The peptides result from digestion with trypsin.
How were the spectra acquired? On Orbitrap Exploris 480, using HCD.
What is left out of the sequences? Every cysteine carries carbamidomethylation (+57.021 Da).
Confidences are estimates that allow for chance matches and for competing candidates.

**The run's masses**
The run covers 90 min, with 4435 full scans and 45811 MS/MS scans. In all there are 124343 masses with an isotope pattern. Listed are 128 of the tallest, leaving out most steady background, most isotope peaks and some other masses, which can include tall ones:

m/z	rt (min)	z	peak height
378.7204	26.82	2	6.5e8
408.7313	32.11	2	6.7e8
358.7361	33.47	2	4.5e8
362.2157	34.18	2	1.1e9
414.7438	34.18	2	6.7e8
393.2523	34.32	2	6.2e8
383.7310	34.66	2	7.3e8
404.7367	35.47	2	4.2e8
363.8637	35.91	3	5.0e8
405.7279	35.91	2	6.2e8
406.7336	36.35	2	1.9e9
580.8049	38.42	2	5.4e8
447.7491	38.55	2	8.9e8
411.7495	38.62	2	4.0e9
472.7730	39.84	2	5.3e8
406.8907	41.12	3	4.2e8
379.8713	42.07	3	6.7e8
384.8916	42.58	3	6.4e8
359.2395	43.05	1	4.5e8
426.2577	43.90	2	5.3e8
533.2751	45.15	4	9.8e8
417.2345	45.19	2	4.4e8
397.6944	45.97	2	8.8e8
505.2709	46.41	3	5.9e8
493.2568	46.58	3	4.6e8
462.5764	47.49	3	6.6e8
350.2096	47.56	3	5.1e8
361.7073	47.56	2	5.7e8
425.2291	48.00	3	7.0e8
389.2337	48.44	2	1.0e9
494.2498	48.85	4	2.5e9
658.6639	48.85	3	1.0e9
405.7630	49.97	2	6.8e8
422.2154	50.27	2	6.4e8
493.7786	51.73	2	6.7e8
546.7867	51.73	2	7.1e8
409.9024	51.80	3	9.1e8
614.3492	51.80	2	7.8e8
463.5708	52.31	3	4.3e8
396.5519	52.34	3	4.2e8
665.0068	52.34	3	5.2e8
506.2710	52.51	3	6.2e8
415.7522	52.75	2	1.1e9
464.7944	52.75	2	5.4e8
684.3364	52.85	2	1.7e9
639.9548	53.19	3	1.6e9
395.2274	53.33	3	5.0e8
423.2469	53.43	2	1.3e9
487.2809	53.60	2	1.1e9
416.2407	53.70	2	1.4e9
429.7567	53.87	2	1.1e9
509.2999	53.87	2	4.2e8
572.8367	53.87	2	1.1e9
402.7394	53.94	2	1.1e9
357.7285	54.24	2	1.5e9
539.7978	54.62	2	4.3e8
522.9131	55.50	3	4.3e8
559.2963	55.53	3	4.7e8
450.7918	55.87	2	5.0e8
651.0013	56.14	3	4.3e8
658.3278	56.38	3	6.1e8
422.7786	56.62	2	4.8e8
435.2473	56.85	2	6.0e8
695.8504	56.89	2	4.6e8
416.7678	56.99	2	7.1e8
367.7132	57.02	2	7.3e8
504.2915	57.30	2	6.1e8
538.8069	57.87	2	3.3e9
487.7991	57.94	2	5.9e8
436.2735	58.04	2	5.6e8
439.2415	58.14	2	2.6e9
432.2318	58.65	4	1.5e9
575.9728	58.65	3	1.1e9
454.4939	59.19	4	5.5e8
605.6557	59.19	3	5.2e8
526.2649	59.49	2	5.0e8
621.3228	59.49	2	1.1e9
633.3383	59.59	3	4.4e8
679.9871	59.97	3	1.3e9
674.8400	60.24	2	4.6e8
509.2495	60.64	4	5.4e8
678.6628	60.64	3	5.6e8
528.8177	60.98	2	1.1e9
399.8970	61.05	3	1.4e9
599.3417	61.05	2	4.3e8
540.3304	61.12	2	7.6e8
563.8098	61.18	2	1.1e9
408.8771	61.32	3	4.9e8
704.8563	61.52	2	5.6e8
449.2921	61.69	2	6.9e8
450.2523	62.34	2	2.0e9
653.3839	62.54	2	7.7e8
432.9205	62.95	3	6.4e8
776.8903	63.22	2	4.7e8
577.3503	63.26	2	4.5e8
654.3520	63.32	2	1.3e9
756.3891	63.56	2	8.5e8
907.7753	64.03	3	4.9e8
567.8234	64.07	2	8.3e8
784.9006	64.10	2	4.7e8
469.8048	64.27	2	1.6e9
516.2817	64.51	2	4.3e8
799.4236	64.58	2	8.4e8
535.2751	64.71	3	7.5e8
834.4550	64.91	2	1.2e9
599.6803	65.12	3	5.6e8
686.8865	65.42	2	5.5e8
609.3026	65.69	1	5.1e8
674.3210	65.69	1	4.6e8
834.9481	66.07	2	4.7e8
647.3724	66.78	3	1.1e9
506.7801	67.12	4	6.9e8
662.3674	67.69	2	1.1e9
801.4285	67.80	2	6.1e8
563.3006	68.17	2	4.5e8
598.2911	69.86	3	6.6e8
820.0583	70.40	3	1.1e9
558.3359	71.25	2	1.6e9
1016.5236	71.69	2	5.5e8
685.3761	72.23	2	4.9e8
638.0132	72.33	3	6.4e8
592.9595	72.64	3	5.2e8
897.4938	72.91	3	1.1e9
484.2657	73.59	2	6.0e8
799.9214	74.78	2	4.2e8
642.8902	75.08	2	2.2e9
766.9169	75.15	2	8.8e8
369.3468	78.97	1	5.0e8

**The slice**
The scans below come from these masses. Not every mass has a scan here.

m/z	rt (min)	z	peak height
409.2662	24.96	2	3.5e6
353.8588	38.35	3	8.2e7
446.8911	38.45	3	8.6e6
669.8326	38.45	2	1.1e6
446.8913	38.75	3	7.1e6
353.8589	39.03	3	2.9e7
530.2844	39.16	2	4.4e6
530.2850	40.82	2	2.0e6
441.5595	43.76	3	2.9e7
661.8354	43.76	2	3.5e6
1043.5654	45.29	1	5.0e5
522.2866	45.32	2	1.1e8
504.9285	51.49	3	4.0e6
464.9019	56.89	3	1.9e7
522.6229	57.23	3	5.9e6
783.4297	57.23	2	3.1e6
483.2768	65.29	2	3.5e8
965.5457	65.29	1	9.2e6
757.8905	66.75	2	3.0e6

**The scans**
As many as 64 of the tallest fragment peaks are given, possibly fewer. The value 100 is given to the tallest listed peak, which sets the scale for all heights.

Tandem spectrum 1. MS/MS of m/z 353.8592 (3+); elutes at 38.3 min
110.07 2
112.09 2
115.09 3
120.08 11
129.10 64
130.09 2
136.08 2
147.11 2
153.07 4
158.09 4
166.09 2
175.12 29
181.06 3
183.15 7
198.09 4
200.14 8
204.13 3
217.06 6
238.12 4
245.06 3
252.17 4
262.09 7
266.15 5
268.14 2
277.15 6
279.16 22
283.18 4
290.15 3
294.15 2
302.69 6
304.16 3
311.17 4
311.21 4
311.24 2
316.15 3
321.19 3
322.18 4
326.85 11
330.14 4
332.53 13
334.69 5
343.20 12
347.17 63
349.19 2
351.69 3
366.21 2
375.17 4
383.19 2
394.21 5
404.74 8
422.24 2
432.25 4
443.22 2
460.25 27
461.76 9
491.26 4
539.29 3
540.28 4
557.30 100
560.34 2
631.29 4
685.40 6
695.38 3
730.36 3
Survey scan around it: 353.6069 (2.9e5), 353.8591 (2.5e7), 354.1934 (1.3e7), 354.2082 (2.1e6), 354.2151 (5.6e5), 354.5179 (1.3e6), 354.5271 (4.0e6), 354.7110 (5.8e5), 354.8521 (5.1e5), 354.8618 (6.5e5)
Best hit: M[+15.9949]NIKPLGDR
Certainty: very high
Lower-ranked matches: nothing close
What each peak is:
m/z 557.30: y5
m/z 347.17: y3
m/z 175.12: y1
m/z 460.25: y4
m/z 279.16: y5++
m/z 332.53: p-CH4SO+++
m/z 343.20: y6++
m/z 262.09: b2
m/z 685.40: y6
m/z 334.69: y6-NH3++
m/z 198.09: b2-CH4SO
m/z 311.17: b3-CH4SO
m/z 330.14: y3-NH3
m/z 375.17: b3
m/z 158.09: y1-NH3
m/z 540.28: y5-NH3
m/z 539.29: y5-H2O
m/z 290.15: y2
m/z 245.06: b2-NH3
m/z 112.09: R-NH3 immonium
m/z 383.19: int(PLGD)
m/z 443.22: b8++

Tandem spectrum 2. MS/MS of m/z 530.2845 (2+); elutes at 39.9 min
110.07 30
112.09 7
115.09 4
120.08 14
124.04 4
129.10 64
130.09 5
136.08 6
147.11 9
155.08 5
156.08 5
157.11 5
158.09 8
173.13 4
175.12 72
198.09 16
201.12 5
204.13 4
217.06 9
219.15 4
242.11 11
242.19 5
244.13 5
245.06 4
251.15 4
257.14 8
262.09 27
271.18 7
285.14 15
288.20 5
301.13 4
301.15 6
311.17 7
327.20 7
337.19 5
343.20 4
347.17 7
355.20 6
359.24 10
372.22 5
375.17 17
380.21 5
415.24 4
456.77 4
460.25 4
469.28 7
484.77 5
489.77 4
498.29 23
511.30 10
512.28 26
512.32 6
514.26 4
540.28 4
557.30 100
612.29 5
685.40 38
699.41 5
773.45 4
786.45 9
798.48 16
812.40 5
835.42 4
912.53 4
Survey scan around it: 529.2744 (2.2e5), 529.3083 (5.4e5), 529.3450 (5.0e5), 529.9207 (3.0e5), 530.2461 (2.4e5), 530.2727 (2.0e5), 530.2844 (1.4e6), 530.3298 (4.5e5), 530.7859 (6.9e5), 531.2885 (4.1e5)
The same neutral mass as scan 1, in a different charge state, but 2 min later. Recurring here: scan 1's b2, b3, y1, y3, y4, y5, y6 and y6++.
Best hit: M[+15.9949]NIKPLGDR
Certainty: very high
Lower-ranked matches: nothing close
What each peak is:
m/z 557.30: y5
m/z 175.12: y1
m/z 685.40: y6
m/z 262.09: b2
m/z 498.29: p-CH4SO++
m/z 375.17: b3
m/z 798.48: y7
m/z 198.09: b2-CH4SO
m/z 158.09: y1-NH3
m/z 112.09: R-NH3 immonium
m/z 347.17: y3
m/z 311.17: b3-CH4SO
m/z 242.19: int(IK)
m/z 157.11: y1-H2O
m/z 456.77: y8++
m/z 912.53: y8
m/z 540.28: y5-NH3
m/z 343.20: y6++
m/z 460.25: y4
m/z 245.06: b2-NH3

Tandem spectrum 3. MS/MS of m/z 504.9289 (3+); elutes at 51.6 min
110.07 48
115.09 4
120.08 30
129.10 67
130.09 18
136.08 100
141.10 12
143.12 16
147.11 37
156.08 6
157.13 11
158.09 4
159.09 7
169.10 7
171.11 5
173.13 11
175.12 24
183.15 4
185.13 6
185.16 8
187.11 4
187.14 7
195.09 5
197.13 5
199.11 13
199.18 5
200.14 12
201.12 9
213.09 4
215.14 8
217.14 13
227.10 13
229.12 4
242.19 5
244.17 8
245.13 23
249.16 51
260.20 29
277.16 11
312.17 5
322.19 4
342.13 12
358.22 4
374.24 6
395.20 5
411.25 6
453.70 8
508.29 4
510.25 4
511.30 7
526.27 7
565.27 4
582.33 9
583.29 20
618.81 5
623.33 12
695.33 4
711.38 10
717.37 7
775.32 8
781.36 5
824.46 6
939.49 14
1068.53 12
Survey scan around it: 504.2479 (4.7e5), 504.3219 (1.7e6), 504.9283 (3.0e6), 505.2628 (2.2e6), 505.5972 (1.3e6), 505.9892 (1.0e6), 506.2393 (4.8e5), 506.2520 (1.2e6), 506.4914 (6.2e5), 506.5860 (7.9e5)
Best hit: YIAPEDLEAHNIK
Certainty: very high
Lower-ranked matches: nothing close
What each peak is:
m/z 136.08: Y immonium
m/z 129.10: y1-H2O
m/z 249.16: a2
m/z 110.07: H immonium
m/z 147.11: y1
m/z 260.20: y2
m/z 583.29: y10++
m/z 130.09: y1-NH3
m/z 939.49: y8
m/z 199.11: int(PE-CO)
m/z 227.10: int(PE)
m/z 141.10: int(AP-CO)
m/z 1068.53: y9
m/z 342.13: int(PED)
m/z 157.13: int(IA-CO)
m/z 277.16: b2
m/z 711.38: y6
m/z 201.12: int(DL-CO)
m/z 582.33: y5
m/z 169.10: int(AP)
m/z 511.30: y4
m/z 824.46: y7
m/z 185.13: int(IA)
m/z 374.24: y3
m/z 242.19: y2-H2O
m/z 618.81: y11++
m/z 229.12: int(DL)

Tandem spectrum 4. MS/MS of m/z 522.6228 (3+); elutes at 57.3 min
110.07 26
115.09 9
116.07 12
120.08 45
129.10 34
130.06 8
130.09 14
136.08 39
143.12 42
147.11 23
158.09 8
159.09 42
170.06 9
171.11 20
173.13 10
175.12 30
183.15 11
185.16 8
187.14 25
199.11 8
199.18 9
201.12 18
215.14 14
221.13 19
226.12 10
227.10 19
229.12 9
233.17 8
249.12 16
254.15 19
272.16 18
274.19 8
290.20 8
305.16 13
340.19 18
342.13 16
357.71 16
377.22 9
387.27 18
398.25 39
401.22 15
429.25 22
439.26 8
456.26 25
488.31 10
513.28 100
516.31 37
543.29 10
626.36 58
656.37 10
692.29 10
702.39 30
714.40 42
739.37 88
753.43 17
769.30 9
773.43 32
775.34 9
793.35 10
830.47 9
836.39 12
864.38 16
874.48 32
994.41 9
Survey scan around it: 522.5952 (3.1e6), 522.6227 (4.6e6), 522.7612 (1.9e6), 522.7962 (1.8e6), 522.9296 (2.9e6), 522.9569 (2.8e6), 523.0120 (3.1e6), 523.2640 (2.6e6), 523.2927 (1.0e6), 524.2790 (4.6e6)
Best hit: RIQPEDIPELVEK
Certainty: high
Lower-ranked matches: nothing close
What each peak is:
m/z 739.37: b6
m/z 714.40: y6
m/z 398.25: b3
m/z 129.10: y1-H2O
m/z 147.11: y1
m/z 357.71: y6++
m/z 130.09: y1-NH3
m/z 488.31: y4

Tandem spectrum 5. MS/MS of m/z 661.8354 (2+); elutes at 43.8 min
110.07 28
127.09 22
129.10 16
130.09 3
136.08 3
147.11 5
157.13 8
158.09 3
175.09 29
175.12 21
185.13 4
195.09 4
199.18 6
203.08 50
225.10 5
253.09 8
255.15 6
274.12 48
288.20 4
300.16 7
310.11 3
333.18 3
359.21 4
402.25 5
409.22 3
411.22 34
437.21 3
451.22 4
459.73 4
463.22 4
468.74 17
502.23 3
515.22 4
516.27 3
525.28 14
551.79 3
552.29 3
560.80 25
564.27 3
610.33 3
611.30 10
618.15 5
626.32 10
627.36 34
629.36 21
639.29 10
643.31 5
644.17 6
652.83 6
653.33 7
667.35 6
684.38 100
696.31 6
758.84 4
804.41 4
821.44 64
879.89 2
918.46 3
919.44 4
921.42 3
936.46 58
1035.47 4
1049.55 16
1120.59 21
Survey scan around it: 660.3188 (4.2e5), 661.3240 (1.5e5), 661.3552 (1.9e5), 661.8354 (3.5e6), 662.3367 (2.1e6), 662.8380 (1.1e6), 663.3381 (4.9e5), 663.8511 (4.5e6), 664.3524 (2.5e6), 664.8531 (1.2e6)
Best hit: AMAIDHGPQNIR
Certainty: very high
Lower-ranked matches: nothing close
What each peak is:
m/z 684.38: y6
m/z 821.44: y7
m/z 936.46: y8
m/z 203.08: b2
m/z 274.12: b3
m/z 411.22: y7++
m/z 627.36: y5
m/z 175.09: a2
m/z 110.07: H immonium
m/z 560.80: y10++
m/z 1120.59: y10
m/z 175.12: y1
m/z 468.74: y8++
m/z 1049.55: y9
m/z 525.28: y9++
m/z 611.30: a6
m/z 639.29: b6
m/z 626.32: y11++
m/z 253.09: int(DH)
m/z 157.13: int(AI-CO)
m/z 653.33: p-H2O++ 13C
m/z 300.16: int(AID)
m/z 696.31: b7
m/z 667.35: y6-NH3
m/z 652.83: p-H2O++
m/z 225.10: int(DH-CO)
m/z 402.25: y3
m/z 195.09: int(HG)
m/z 919.44: y8-NH3
m/z 1035.47: b10
m/z 288.20: y2
m/z 185.13: int(AI)
m/z 459.73: y8-H2O++
m/z 804.41: y7-NH3
m/z 551.79: y10-H2O++
m/z 516.27: y9-H2O++
m/z 552.29: y10-NH3++
m/z 310.11: int(DHG)
m/z 437.21: int(AIDH)
m/z 918.46: y8-H2O
m/z 158.09: y1-NH3
m/z 502.23: b5
m/z 921.42: b9
m/z 610.33: y5-NH3

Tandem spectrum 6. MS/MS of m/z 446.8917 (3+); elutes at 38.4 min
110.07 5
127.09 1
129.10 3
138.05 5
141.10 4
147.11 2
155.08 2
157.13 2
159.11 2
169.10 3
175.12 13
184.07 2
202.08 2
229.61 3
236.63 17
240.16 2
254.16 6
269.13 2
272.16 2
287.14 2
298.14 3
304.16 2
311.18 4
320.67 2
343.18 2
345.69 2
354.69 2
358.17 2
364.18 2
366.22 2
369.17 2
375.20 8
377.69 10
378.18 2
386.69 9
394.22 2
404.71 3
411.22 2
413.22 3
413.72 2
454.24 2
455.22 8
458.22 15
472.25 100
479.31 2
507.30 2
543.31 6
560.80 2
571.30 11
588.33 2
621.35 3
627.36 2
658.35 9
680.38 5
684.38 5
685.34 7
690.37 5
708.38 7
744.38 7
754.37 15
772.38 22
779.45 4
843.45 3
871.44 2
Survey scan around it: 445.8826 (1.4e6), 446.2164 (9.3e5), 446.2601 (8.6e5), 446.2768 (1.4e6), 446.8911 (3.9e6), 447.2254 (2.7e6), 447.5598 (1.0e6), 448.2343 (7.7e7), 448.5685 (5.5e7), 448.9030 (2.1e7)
Against scan 5, the neutral mass is about 16.00 Da heavier. Recurring here: that scan's y1, y5, y6, y7++ and y10++.
Best hit: AM[+15.9949]AIDHGPQNIR
Certainty: high
Lower-ranked matches: nothing close
What each peak is:
m/z 175.12: y1
m/z 684.38: y6
m/z 110.07: H immonium
m/z 627.36: y5
m/z 155.08: b2-CH4SO
m/z 411.22: y7++
m/z 560.80: y10++

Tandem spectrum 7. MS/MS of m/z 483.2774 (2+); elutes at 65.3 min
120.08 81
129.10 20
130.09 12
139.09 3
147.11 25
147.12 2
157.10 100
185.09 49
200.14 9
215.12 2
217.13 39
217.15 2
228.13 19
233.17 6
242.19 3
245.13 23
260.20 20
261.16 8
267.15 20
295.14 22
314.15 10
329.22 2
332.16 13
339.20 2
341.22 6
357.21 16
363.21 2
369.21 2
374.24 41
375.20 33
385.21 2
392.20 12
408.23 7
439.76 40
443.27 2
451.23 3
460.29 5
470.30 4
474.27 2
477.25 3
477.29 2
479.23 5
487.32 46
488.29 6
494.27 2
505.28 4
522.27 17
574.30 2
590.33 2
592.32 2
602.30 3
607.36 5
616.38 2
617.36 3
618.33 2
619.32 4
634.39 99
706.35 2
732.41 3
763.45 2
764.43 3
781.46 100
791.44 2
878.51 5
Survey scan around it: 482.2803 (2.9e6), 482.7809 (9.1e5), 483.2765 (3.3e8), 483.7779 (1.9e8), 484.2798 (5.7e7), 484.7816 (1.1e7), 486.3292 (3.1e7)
Best hit: SPFFINLK
Certainty: very high
Lower-ranked matches: nothing close
What each peak is:
m/z 157.10: a2
m/z 781.46: y6
m/z 634.39: y5
m/z 120.08: F immonium
m/z 185.09: b2
m/z 487.32: y4
m/z 374.24: y3
m/z 439.76: y7++
m/z 217.13: int(PF-CO)
m/z 375.20: int(FIN)
m/z 147.11: y1
m/z 245.13: int(PF)
m/z 295.14: int(FF)
m/z 129.10: y1-H2O
m/z 260.20: y2
m/z 267.15: int(FF-CO)
m/z 228.13: int(IN)
m/z 522.27: int(FFIN)
m/z 357.21: y3-NH3
m/z 332.16: b3
m/z 130.09: y1-NH3
m/z 392.20: int(PFF)
m/z 314.15: b3-H2O
m/z 200.14: int(IN-CO)
m/z 261.16: int(FI)
m/z 408.23: int(FFI)
m/z 233.17: int(FI-CO)
m/z 488.29: int(FINL)
m/z 341.22: int(INL)
m/z 878.51: y7
m/z 479.23: b4
m/z 619.32: int(PFFIN)
m/z 470.30: y4-NH3
m/z 505.28: int(PFFI)
m/z 764.43: y6-NH3
m/z 451.23: a4
m/z 242.19: y2-H2O
m/z 617.36: y5-NH3
m/z 732.41: int(PFFINL)
m/z 592.32: b5
m/z 474.27: p-H2O++
m/z 574.30: b5-H2O
m/z 706.35: b6

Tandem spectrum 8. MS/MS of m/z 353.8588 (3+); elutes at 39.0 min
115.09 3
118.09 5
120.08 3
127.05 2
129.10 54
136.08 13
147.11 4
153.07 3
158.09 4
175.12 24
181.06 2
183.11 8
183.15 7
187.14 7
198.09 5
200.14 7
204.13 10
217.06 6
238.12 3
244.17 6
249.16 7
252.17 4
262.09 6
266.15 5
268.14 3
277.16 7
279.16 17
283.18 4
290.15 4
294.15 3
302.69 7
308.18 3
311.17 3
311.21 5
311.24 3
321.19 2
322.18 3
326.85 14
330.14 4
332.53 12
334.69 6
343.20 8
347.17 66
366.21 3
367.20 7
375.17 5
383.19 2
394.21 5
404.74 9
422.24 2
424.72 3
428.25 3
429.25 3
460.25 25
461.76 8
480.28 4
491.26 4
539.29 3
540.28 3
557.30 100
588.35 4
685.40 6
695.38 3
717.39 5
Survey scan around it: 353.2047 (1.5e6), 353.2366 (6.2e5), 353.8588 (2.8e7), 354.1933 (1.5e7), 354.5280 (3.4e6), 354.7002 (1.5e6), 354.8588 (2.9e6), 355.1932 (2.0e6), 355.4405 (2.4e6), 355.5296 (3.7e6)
Same neutral mass as scan 2, at another charge. Recurring here: scan 2's b2, b3, y1, y3, y4, y5, y6 and y6++.
Best hit: M[+15.9949]NIKPLGDR
Certainty: very high
Lower-ranked matches: nothing close
What each peak is:
m/z 557.30: y5
m/z 347.17: y3
m/z 460.25: y4
m/z 175.12: y1
m/z 279.16: y5++
m/z 332.53: p-CH4SO+++
m/z 343.20: y6++
m/z 262.09: b2
m/z 334.69: y6-NH3++
m/z 685.40: y6
m/z 375.17: b3
m/z 198.09: b2-CH4SO
m/z 290.15: y2
m/z 330.14: y3-NH3
m/z 158.09: y1-NH3
m/z 540.28: y5-NH3
m/z 311.17: b3-CH4SO
m/z 695.38: b6-H2O
m/z 539.29: y5-H2O
m/z 383.19: int(PLGD)

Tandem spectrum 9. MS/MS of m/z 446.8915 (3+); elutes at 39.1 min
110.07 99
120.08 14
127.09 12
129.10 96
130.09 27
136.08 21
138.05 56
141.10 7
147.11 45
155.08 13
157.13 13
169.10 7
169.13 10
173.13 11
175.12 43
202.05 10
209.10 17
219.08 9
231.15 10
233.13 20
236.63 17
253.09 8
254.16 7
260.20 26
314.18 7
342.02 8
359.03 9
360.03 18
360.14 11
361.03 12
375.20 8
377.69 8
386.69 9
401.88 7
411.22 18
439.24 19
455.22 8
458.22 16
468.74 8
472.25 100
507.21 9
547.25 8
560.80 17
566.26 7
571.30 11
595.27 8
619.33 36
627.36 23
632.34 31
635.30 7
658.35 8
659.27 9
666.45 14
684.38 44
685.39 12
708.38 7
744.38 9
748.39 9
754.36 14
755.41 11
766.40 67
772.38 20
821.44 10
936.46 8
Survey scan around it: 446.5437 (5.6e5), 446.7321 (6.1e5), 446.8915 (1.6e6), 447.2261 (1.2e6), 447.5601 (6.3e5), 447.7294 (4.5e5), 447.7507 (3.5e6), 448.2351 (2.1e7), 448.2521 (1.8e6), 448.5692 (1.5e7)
The same precursor as scan 6. Shared peaks include scan 6's y1, y5, y6, y7++ and y10++.
Best hit: AM[+15.9949]AIDHGPQNIR
Certainty: very high
Lower-ranked matches: nothing close
What each peak is:
m/z 110.07: H immonium
m/z 684.38: y6
m/z 175.12: y1
m/z 627.36: y5
m/z 411.22: y7++
m/z 560.80: y10++
m/z 155.08: b2-CH4SO
m/z 821.44: y7
m/z 219.08: b2
m/z 936.46: y8
m/z 468.74: y8++
m/z 314.18: y5++
Probably mixed in: KFTEELK, 2+, precursor 447.75. Ions: y1 147.11, y2 260.20, y5 619.33, b5 635.30, b6 748.39, y6 766.40

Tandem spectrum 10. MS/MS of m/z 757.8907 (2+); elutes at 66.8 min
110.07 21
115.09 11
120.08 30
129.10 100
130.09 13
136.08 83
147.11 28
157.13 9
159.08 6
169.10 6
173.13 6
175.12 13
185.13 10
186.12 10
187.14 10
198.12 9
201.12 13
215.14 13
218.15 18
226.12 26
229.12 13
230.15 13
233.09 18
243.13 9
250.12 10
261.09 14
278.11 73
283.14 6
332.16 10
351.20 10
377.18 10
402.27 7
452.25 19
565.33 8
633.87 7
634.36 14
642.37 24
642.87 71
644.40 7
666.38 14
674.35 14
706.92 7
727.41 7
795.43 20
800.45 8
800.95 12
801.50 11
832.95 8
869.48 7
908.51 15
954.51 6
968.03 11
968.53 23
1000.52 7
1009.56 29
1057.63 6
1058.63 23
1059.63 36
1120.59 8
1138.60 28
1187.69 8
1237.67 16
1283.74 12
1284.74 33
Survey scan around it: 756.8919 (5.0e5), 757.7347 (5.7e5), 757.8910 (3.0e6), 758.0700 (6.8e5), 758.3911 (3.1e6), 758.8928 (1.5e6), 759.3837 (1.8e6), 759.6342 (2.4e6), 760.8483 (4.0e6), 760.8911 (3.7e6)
Best hit: YNVETIETLTGFK
Certainty: very high
Lower-ranked matches: nothing close
What each peak is:
m/z 129.10: y1-H2O
m/z 136.08: Y immonium
m/z 278.11: b2
m/z 120.08: F immonium
m/z 1009.56: y9
m/z 147.11: y1
m/z 1138.60: y10
m/z 795.43: y7
m/z 452.25: y4
m/z 1237.67: y11
m/z 908.51: y8
m/z 261.09: b2-NH3
m/z 666.38: y6
m/z 130.09: y1-NH3
m/z 351.20: y3
m/z 377.18: b3
m/z 250.12: a2
m/z 1120.59: y10-H2O
m/z 565.33: y5

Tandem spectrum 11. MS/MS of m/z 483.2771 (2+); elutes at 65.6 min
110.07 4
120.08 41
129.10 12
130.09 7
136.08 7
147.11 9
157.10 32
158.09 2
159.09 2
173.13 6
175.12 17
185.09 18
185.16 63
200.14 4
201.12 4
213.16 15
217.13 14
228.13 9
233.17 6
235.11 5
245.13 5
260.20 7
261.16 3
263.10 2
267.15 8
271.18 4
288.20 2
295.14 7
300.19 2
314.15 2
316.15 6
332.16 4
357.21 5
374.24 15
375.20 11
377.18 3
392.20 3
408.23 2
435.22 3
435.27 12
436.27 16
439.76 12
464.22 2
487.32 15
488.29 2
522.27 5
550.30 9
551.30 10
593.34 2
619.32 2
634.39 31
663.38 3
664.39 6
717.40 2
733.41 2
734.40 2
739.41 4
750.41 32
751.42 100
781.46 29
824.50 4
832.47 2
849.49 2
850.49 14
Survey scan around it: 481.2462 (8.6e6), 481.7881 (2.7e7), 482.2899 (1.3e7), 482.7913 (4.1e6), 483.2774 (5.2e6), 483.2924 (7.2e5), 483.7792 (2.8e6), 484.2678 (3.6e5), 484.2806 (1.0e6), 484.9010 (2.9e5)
Same precursor as scan 7 and at about the same time. Recurring here: scan 7's b3, y1, y2, y3, y4, y5, y6 and y7++.
Best hit: SPFFINLK
Certainty: very high
Lower-ranked matches: nothing close
What each peak is:
m/z 120.08: F immonium
m/z 157.10: a2
m/z 634.39: y5
m/z 781.46: y6
m/z 185.09: b2
m/z 374.24: y3
m/z 487.32: y4
m/z 439.76: y7++
m/z 129.10: y1-H2O
m/z 375.20: int(FIN)
m/z 147.11: y1
m/z 130.09: y1-NH3
m/z 260.20: y2
m/z 522.27: int(FFIN)
m/z 357.21: y3-NH3
m/z 332.16: b3
m/z 392.20: int(PFF)
m/z 619.32: int(PFFIN)
m/z 488.29: int(FINL)
m/z 408.23: int(FFI)
m/z 314.15: b3-H2O
Probably mixed in: LVSLDFIR, 2+, precursor 481.79. Ions: y1 175.12, b2 213.16, y2 288.20, b3 300.19, y3 435.27, y4 550.30, y5 663.38, y6 750.41, y7 849.49

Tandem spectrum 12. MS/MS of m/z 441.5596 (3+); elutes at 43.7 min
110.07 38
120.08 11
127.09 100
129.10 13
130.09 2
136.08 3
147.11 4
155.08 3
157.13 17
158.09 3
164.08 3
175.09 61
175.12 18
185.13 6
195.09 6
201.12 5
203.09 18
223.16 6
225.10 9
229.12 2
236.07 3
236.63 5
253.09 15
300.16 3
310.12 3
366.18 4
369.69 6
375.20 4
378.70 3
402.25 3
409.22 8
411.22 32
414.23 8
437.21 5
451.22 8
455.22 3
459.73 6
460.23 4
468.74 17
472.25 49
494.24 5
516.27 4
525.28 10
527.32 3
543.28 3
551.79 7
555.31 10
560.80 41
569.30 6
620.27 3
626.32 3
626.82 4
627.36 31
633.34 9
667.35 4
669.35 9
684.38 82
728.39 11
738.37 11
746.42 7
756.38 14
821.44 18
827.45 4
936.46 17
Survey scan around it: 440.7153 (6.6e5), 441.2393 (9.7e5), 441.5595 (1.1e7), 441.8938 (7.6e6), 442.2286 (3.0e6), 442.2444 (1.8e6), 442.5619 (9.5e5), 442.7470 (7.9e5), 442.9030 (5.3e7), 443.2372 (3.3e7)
The same neutral mass as scan 5, in a different charge state and at about the same time. The peaks in common include that scan's y6, y7, y7++, y8, y8++, y9++, y10++ and y11++.
Best hit: AMAIDHGPQNIR
Certainty: very high
Lower-ranked matches: nothing close
What each peak is:
m/z 127.09: int(GP-CO)
m/z 684.38: y6
m/z 175.09: a2
m/z 560.80: y10++
m/z 110.07: H immonium
m/z 411.22: y7++
m/z 627.36: y5
m/z 175.12: y1
m/z 821.44: y7
m/z 203.09: b2
m/z 468.74: y8++
m/z 936.46: y8
m/z 157.13: int(AI-CO)
m/z 253.09: int(DH)
m/z 525.28: y9++
m/z 225.10: int(DH-CO)
m/z 551.79: y10-H2O++
m/z 459.73: y8-H2O++
m/z 185.13: int(AI)
m/z 195.09: int(HG)
m/z 201.12: int(ID-CO)
m/z 437.21: int(AIDH)
m/z 516.27: y9-H2O++
m/z 626.82: y11++ 13C
m/z 366.18: int(IDH)
m/z 667.35: y6-NH3
m/z 460.23: y8-NH3++
m/z 310.12: int(DHG)
m/z 155.08: int(GP)
m/z 626.32: y11++
m/z 300.16: int(AID)
m/z 158.09: y1-NH3
m/z 402.25: y3
m/z 229.12: int(ID)

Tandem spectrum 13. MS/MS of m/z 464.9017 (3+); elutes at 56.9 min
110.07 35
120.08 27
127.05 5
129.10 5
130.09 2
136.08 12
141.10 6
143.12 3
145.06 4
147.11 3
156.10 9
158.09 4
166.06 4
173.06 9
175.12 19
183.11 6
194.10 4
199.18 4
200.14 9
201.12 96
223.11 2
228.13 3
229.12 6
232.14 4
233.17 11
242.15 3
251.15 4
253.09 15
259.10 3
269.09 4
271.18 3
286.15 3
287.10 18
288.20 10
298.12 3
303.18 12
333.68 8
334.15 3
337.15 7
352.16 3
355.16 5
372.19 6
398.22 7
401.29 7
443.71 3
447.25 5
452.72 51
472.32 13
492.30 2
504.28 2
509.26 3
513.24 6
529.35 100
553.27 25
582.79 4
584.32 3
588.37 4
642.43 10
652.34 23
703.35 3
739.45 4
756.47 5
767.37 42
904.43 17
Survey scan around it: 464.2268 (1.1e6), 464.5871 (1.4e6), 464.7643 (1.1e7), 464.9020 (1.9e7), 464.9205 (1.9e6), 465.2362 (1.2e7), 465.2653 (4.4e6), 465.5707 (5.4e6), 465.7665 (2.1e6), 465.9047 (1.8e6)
Best hit: DIFIHDVSYAGR
Certainty: very high
Lower-ranked matches: nothing close
What each peak is:
m/z 201.12: a2
m/z 452.72: y8++
m/z 767.37: y7
m/z 110.07: H immonium
m/z 120.08: F immonium
m/z 553.27: y5
m/z 652.34: y6
m/z 175.12: y1
m/z 904.43: y8
m/z 253.09: int(HD)
m/z 136.08: Y immonium
m/z 303.18: y3
m/z 398.22: int(FIH)
m/z 513.24: int(FIHD)
m/z 229.12: b2
m/z 251.15: int(IH)
m/z 582.79: y10++
m/z 158.09: y1-NH3
m/z 232.14: y2
m/z 352.16: int(HDV)
m/z 443.71: y8-H2O++
m/z 286.15: y3-NH3
m/z 509.26: y9++

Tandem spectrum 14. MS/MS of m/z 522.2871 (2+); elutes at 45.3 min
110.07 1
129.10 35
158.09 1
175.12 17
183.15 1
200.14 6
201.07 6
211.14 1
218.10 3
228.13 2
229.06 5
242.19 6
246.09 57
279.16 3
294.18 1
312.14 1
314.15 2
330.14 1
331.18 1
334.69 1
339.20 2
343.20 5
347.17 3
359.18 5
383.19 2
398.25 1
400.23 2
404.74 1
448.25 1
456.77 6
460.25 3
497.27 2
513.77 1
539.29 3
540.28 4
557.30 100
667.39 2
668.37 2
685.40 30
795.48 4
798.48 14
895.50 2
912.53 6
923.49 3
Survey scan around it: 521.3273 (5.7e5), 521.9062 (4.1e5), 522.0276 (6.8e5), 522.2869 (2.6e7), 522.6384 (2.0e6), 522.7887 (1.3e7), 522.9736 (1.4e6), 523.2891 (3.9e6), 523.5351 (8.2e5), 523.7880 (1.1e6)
Compared with scan 2, the neutral mass is about 15.99 Da lighter. Shared peaks include scan 2's y3, y4, y5, y6, y6++, y7, y8 and y8++. Shifted by that mass: scan 2's b2 to 246.09, b3 to 359.18.
Best hit: MNIKPLGDR
Certainty: very high
Lower-ranked matches: nothing close
What each peak is:
m/z 557.30: y5
m/z 246.09: b2
m/z 685.40: y6
m/z 175.12: y1
m/z 798.48: y7
m/z 200.14: int(NI-CO)
m/z 242.19: int(IK)
m/z 912.53: y8
m/z 456.77: y8++
m/z 229.06: b2-NH3
m/z 359.18: b3
m/z 343.20: y6++
m/z 540.28: y5-NH3
m/z 539.29: y5-H2O
m/z 460.25: y4
m/z 347.17: y3
m/z 279.16: y5++
m/z 218.10: a2
m/z 228.13: int(NI)
m/z 668.37: y6-NH3
m/z 383.19: int(PLGD)
m/z 667.39: y6-H2O
m/z 895.50: y8-NH3
m/z 183.15: int(PL-CO)
m/z 331.18: a3
m/z 330.14: y3-NH3
m/z 448.25: y8-NH3++
m/z 513.77: p-NH3++
m/z 211.14: int(PL)
m/z 158.09: y1-NH3
m/z 334.69: y6-NH3++

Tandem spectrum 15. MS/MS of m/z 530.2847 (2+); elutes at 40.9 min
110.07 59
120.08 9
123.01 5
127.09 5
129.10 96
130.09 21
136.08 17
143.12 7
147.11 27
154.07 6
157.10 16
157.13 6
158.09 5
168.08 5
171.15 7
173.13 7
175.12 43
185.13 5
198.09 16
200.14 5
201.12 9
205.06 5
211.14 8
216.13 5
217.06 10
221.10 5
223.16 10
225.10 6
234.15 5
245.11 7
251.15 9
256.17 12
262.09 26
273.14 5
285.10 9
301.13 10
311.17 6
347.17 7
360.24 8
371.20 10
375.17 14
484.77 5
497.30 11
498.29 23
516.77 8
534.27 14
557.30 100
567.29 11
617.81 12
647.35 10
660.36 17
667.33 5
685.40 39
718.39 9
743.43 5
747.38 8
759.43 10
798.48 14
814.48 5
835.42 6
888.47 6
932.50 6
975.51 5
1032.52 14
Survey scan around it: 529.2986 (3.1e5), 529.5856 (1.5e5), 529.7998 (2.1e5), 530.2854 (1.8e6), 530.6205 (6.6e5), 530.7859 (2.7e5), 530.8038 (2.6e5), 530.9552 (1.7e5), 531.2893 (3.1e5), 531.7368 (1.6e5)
Same neutral mass as scan 8, in a different charge state, but 2 min later. Shared peaks include scan 8's b2, b3, y1, y5 and y6.
Best hit: M[+15.9949]NIKPLGDR
Certainty: very high
Lower-ranked matches: nothing close
What each peak is:
m/z 557.30: y5
m/z 175.12: y1
m/z 685.40: y6
m/z 262.09: b2
m/z 498.29: p-CH4SO++
m/z 198.09: b2-CH4SO
m/z 798.48: y7
m/z 375.17: b3
m/z 311.17: b3-CH4SO
m/z 158.09: y1-NH3

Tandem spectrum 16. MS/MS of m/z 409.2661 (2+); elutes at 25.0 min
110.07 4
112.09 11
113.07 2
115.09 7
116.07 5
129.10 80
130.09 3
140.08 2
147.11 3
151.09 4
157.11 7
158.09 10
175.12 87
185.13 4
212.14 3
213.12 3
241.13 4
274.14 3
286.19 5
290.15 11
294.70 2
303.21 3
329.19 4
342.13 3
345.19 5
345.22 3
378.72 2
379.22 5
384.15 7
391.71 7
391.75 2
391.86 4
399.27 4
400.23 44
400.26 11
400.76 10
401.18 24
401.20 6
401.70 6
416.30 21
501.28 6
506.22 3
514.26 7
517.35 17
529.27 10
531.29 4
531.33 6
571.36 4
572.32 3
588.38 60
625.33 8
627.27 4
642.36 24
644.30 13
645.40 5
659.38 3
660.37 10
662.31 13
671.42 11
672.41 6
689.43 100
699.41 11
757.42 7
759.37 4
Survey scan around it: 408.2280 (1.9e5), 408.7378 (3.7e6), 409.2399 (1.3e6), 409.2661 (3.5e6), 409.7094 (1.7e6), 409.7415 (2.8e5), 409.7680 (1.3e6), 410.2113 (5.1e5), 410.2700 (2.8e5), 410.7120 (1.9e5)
Best hit: KTATIKR
Certainty: very high
Lower-ranked matches: nothing close
What each peak is:
m/z 689.43: y6
m/z 175.12: y1
m/z 588.38: y5
m/z 416.30: y3
m/z 517.35: y4
m/z 671.42: y6-H2O
m/z 112.09: R-NH3 immonium
m/z 400.26: p-H2O++
m/z 158.09: y1-NH3
m/z 400.76: p-NH3++
m/z 157.11: y1-H2O
m/z 672.41: y6-NH3
m/z 286.19: y2-NH3
m/z 399.27: y3-NH3
m/z 571.36: y5-NH3
m/z 345.22: y6++
m/z 303.21: y2
m/z 212.14: b2-H2O
m/z 213.12: b2-NH3
m/z 274.14: int(TAT)
m/z 294.70: y5++
Probably mixed in: RGVSEDR, 2+, precursor 409.71. Ions: y2 290.15, y4 506.22, b5 529.27, b6 644.30, y6 662.31

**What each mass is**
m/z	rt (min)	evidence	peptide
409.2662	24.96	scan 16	KTATIKR
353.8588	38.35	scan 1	M[+15.9949]NIKPLGDR
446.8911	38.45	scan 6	AM[+15.9949]AIDHGPQNIR
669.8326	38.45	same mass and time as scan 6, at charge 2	AM[+15.9949]AIDHGPQNIR
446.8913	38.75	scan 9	AM[+15.9949]AIDHGPQNIR
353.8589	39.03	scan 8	M[+15.9949]NIKPLGDR
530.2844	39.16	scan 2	M[+15.9949]NIKPLGDR
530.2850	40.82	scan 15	M[+15.9949]NIKPLGDR
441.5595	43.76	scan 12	AMAIDHGPQNIR
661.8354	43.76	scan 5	AMAIDHGPQNIR
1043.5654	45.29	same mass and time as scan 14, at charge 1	MNIKPLGDR
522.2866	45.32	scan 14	MNIKPLGDR
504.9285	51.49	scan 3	YIAPEDLEAHNIK
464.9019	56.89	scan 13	DIFIHDVSYAGR
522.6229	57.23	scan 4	RIQPEDIPELVEK
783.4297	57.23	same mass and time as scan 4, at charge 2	RIQPEDIPELVEK
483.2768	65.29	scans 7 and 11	SPFFINLK
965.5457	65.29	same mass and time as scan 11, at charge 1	SPFFINLK
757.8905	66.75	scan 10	YNVETIETLTGFK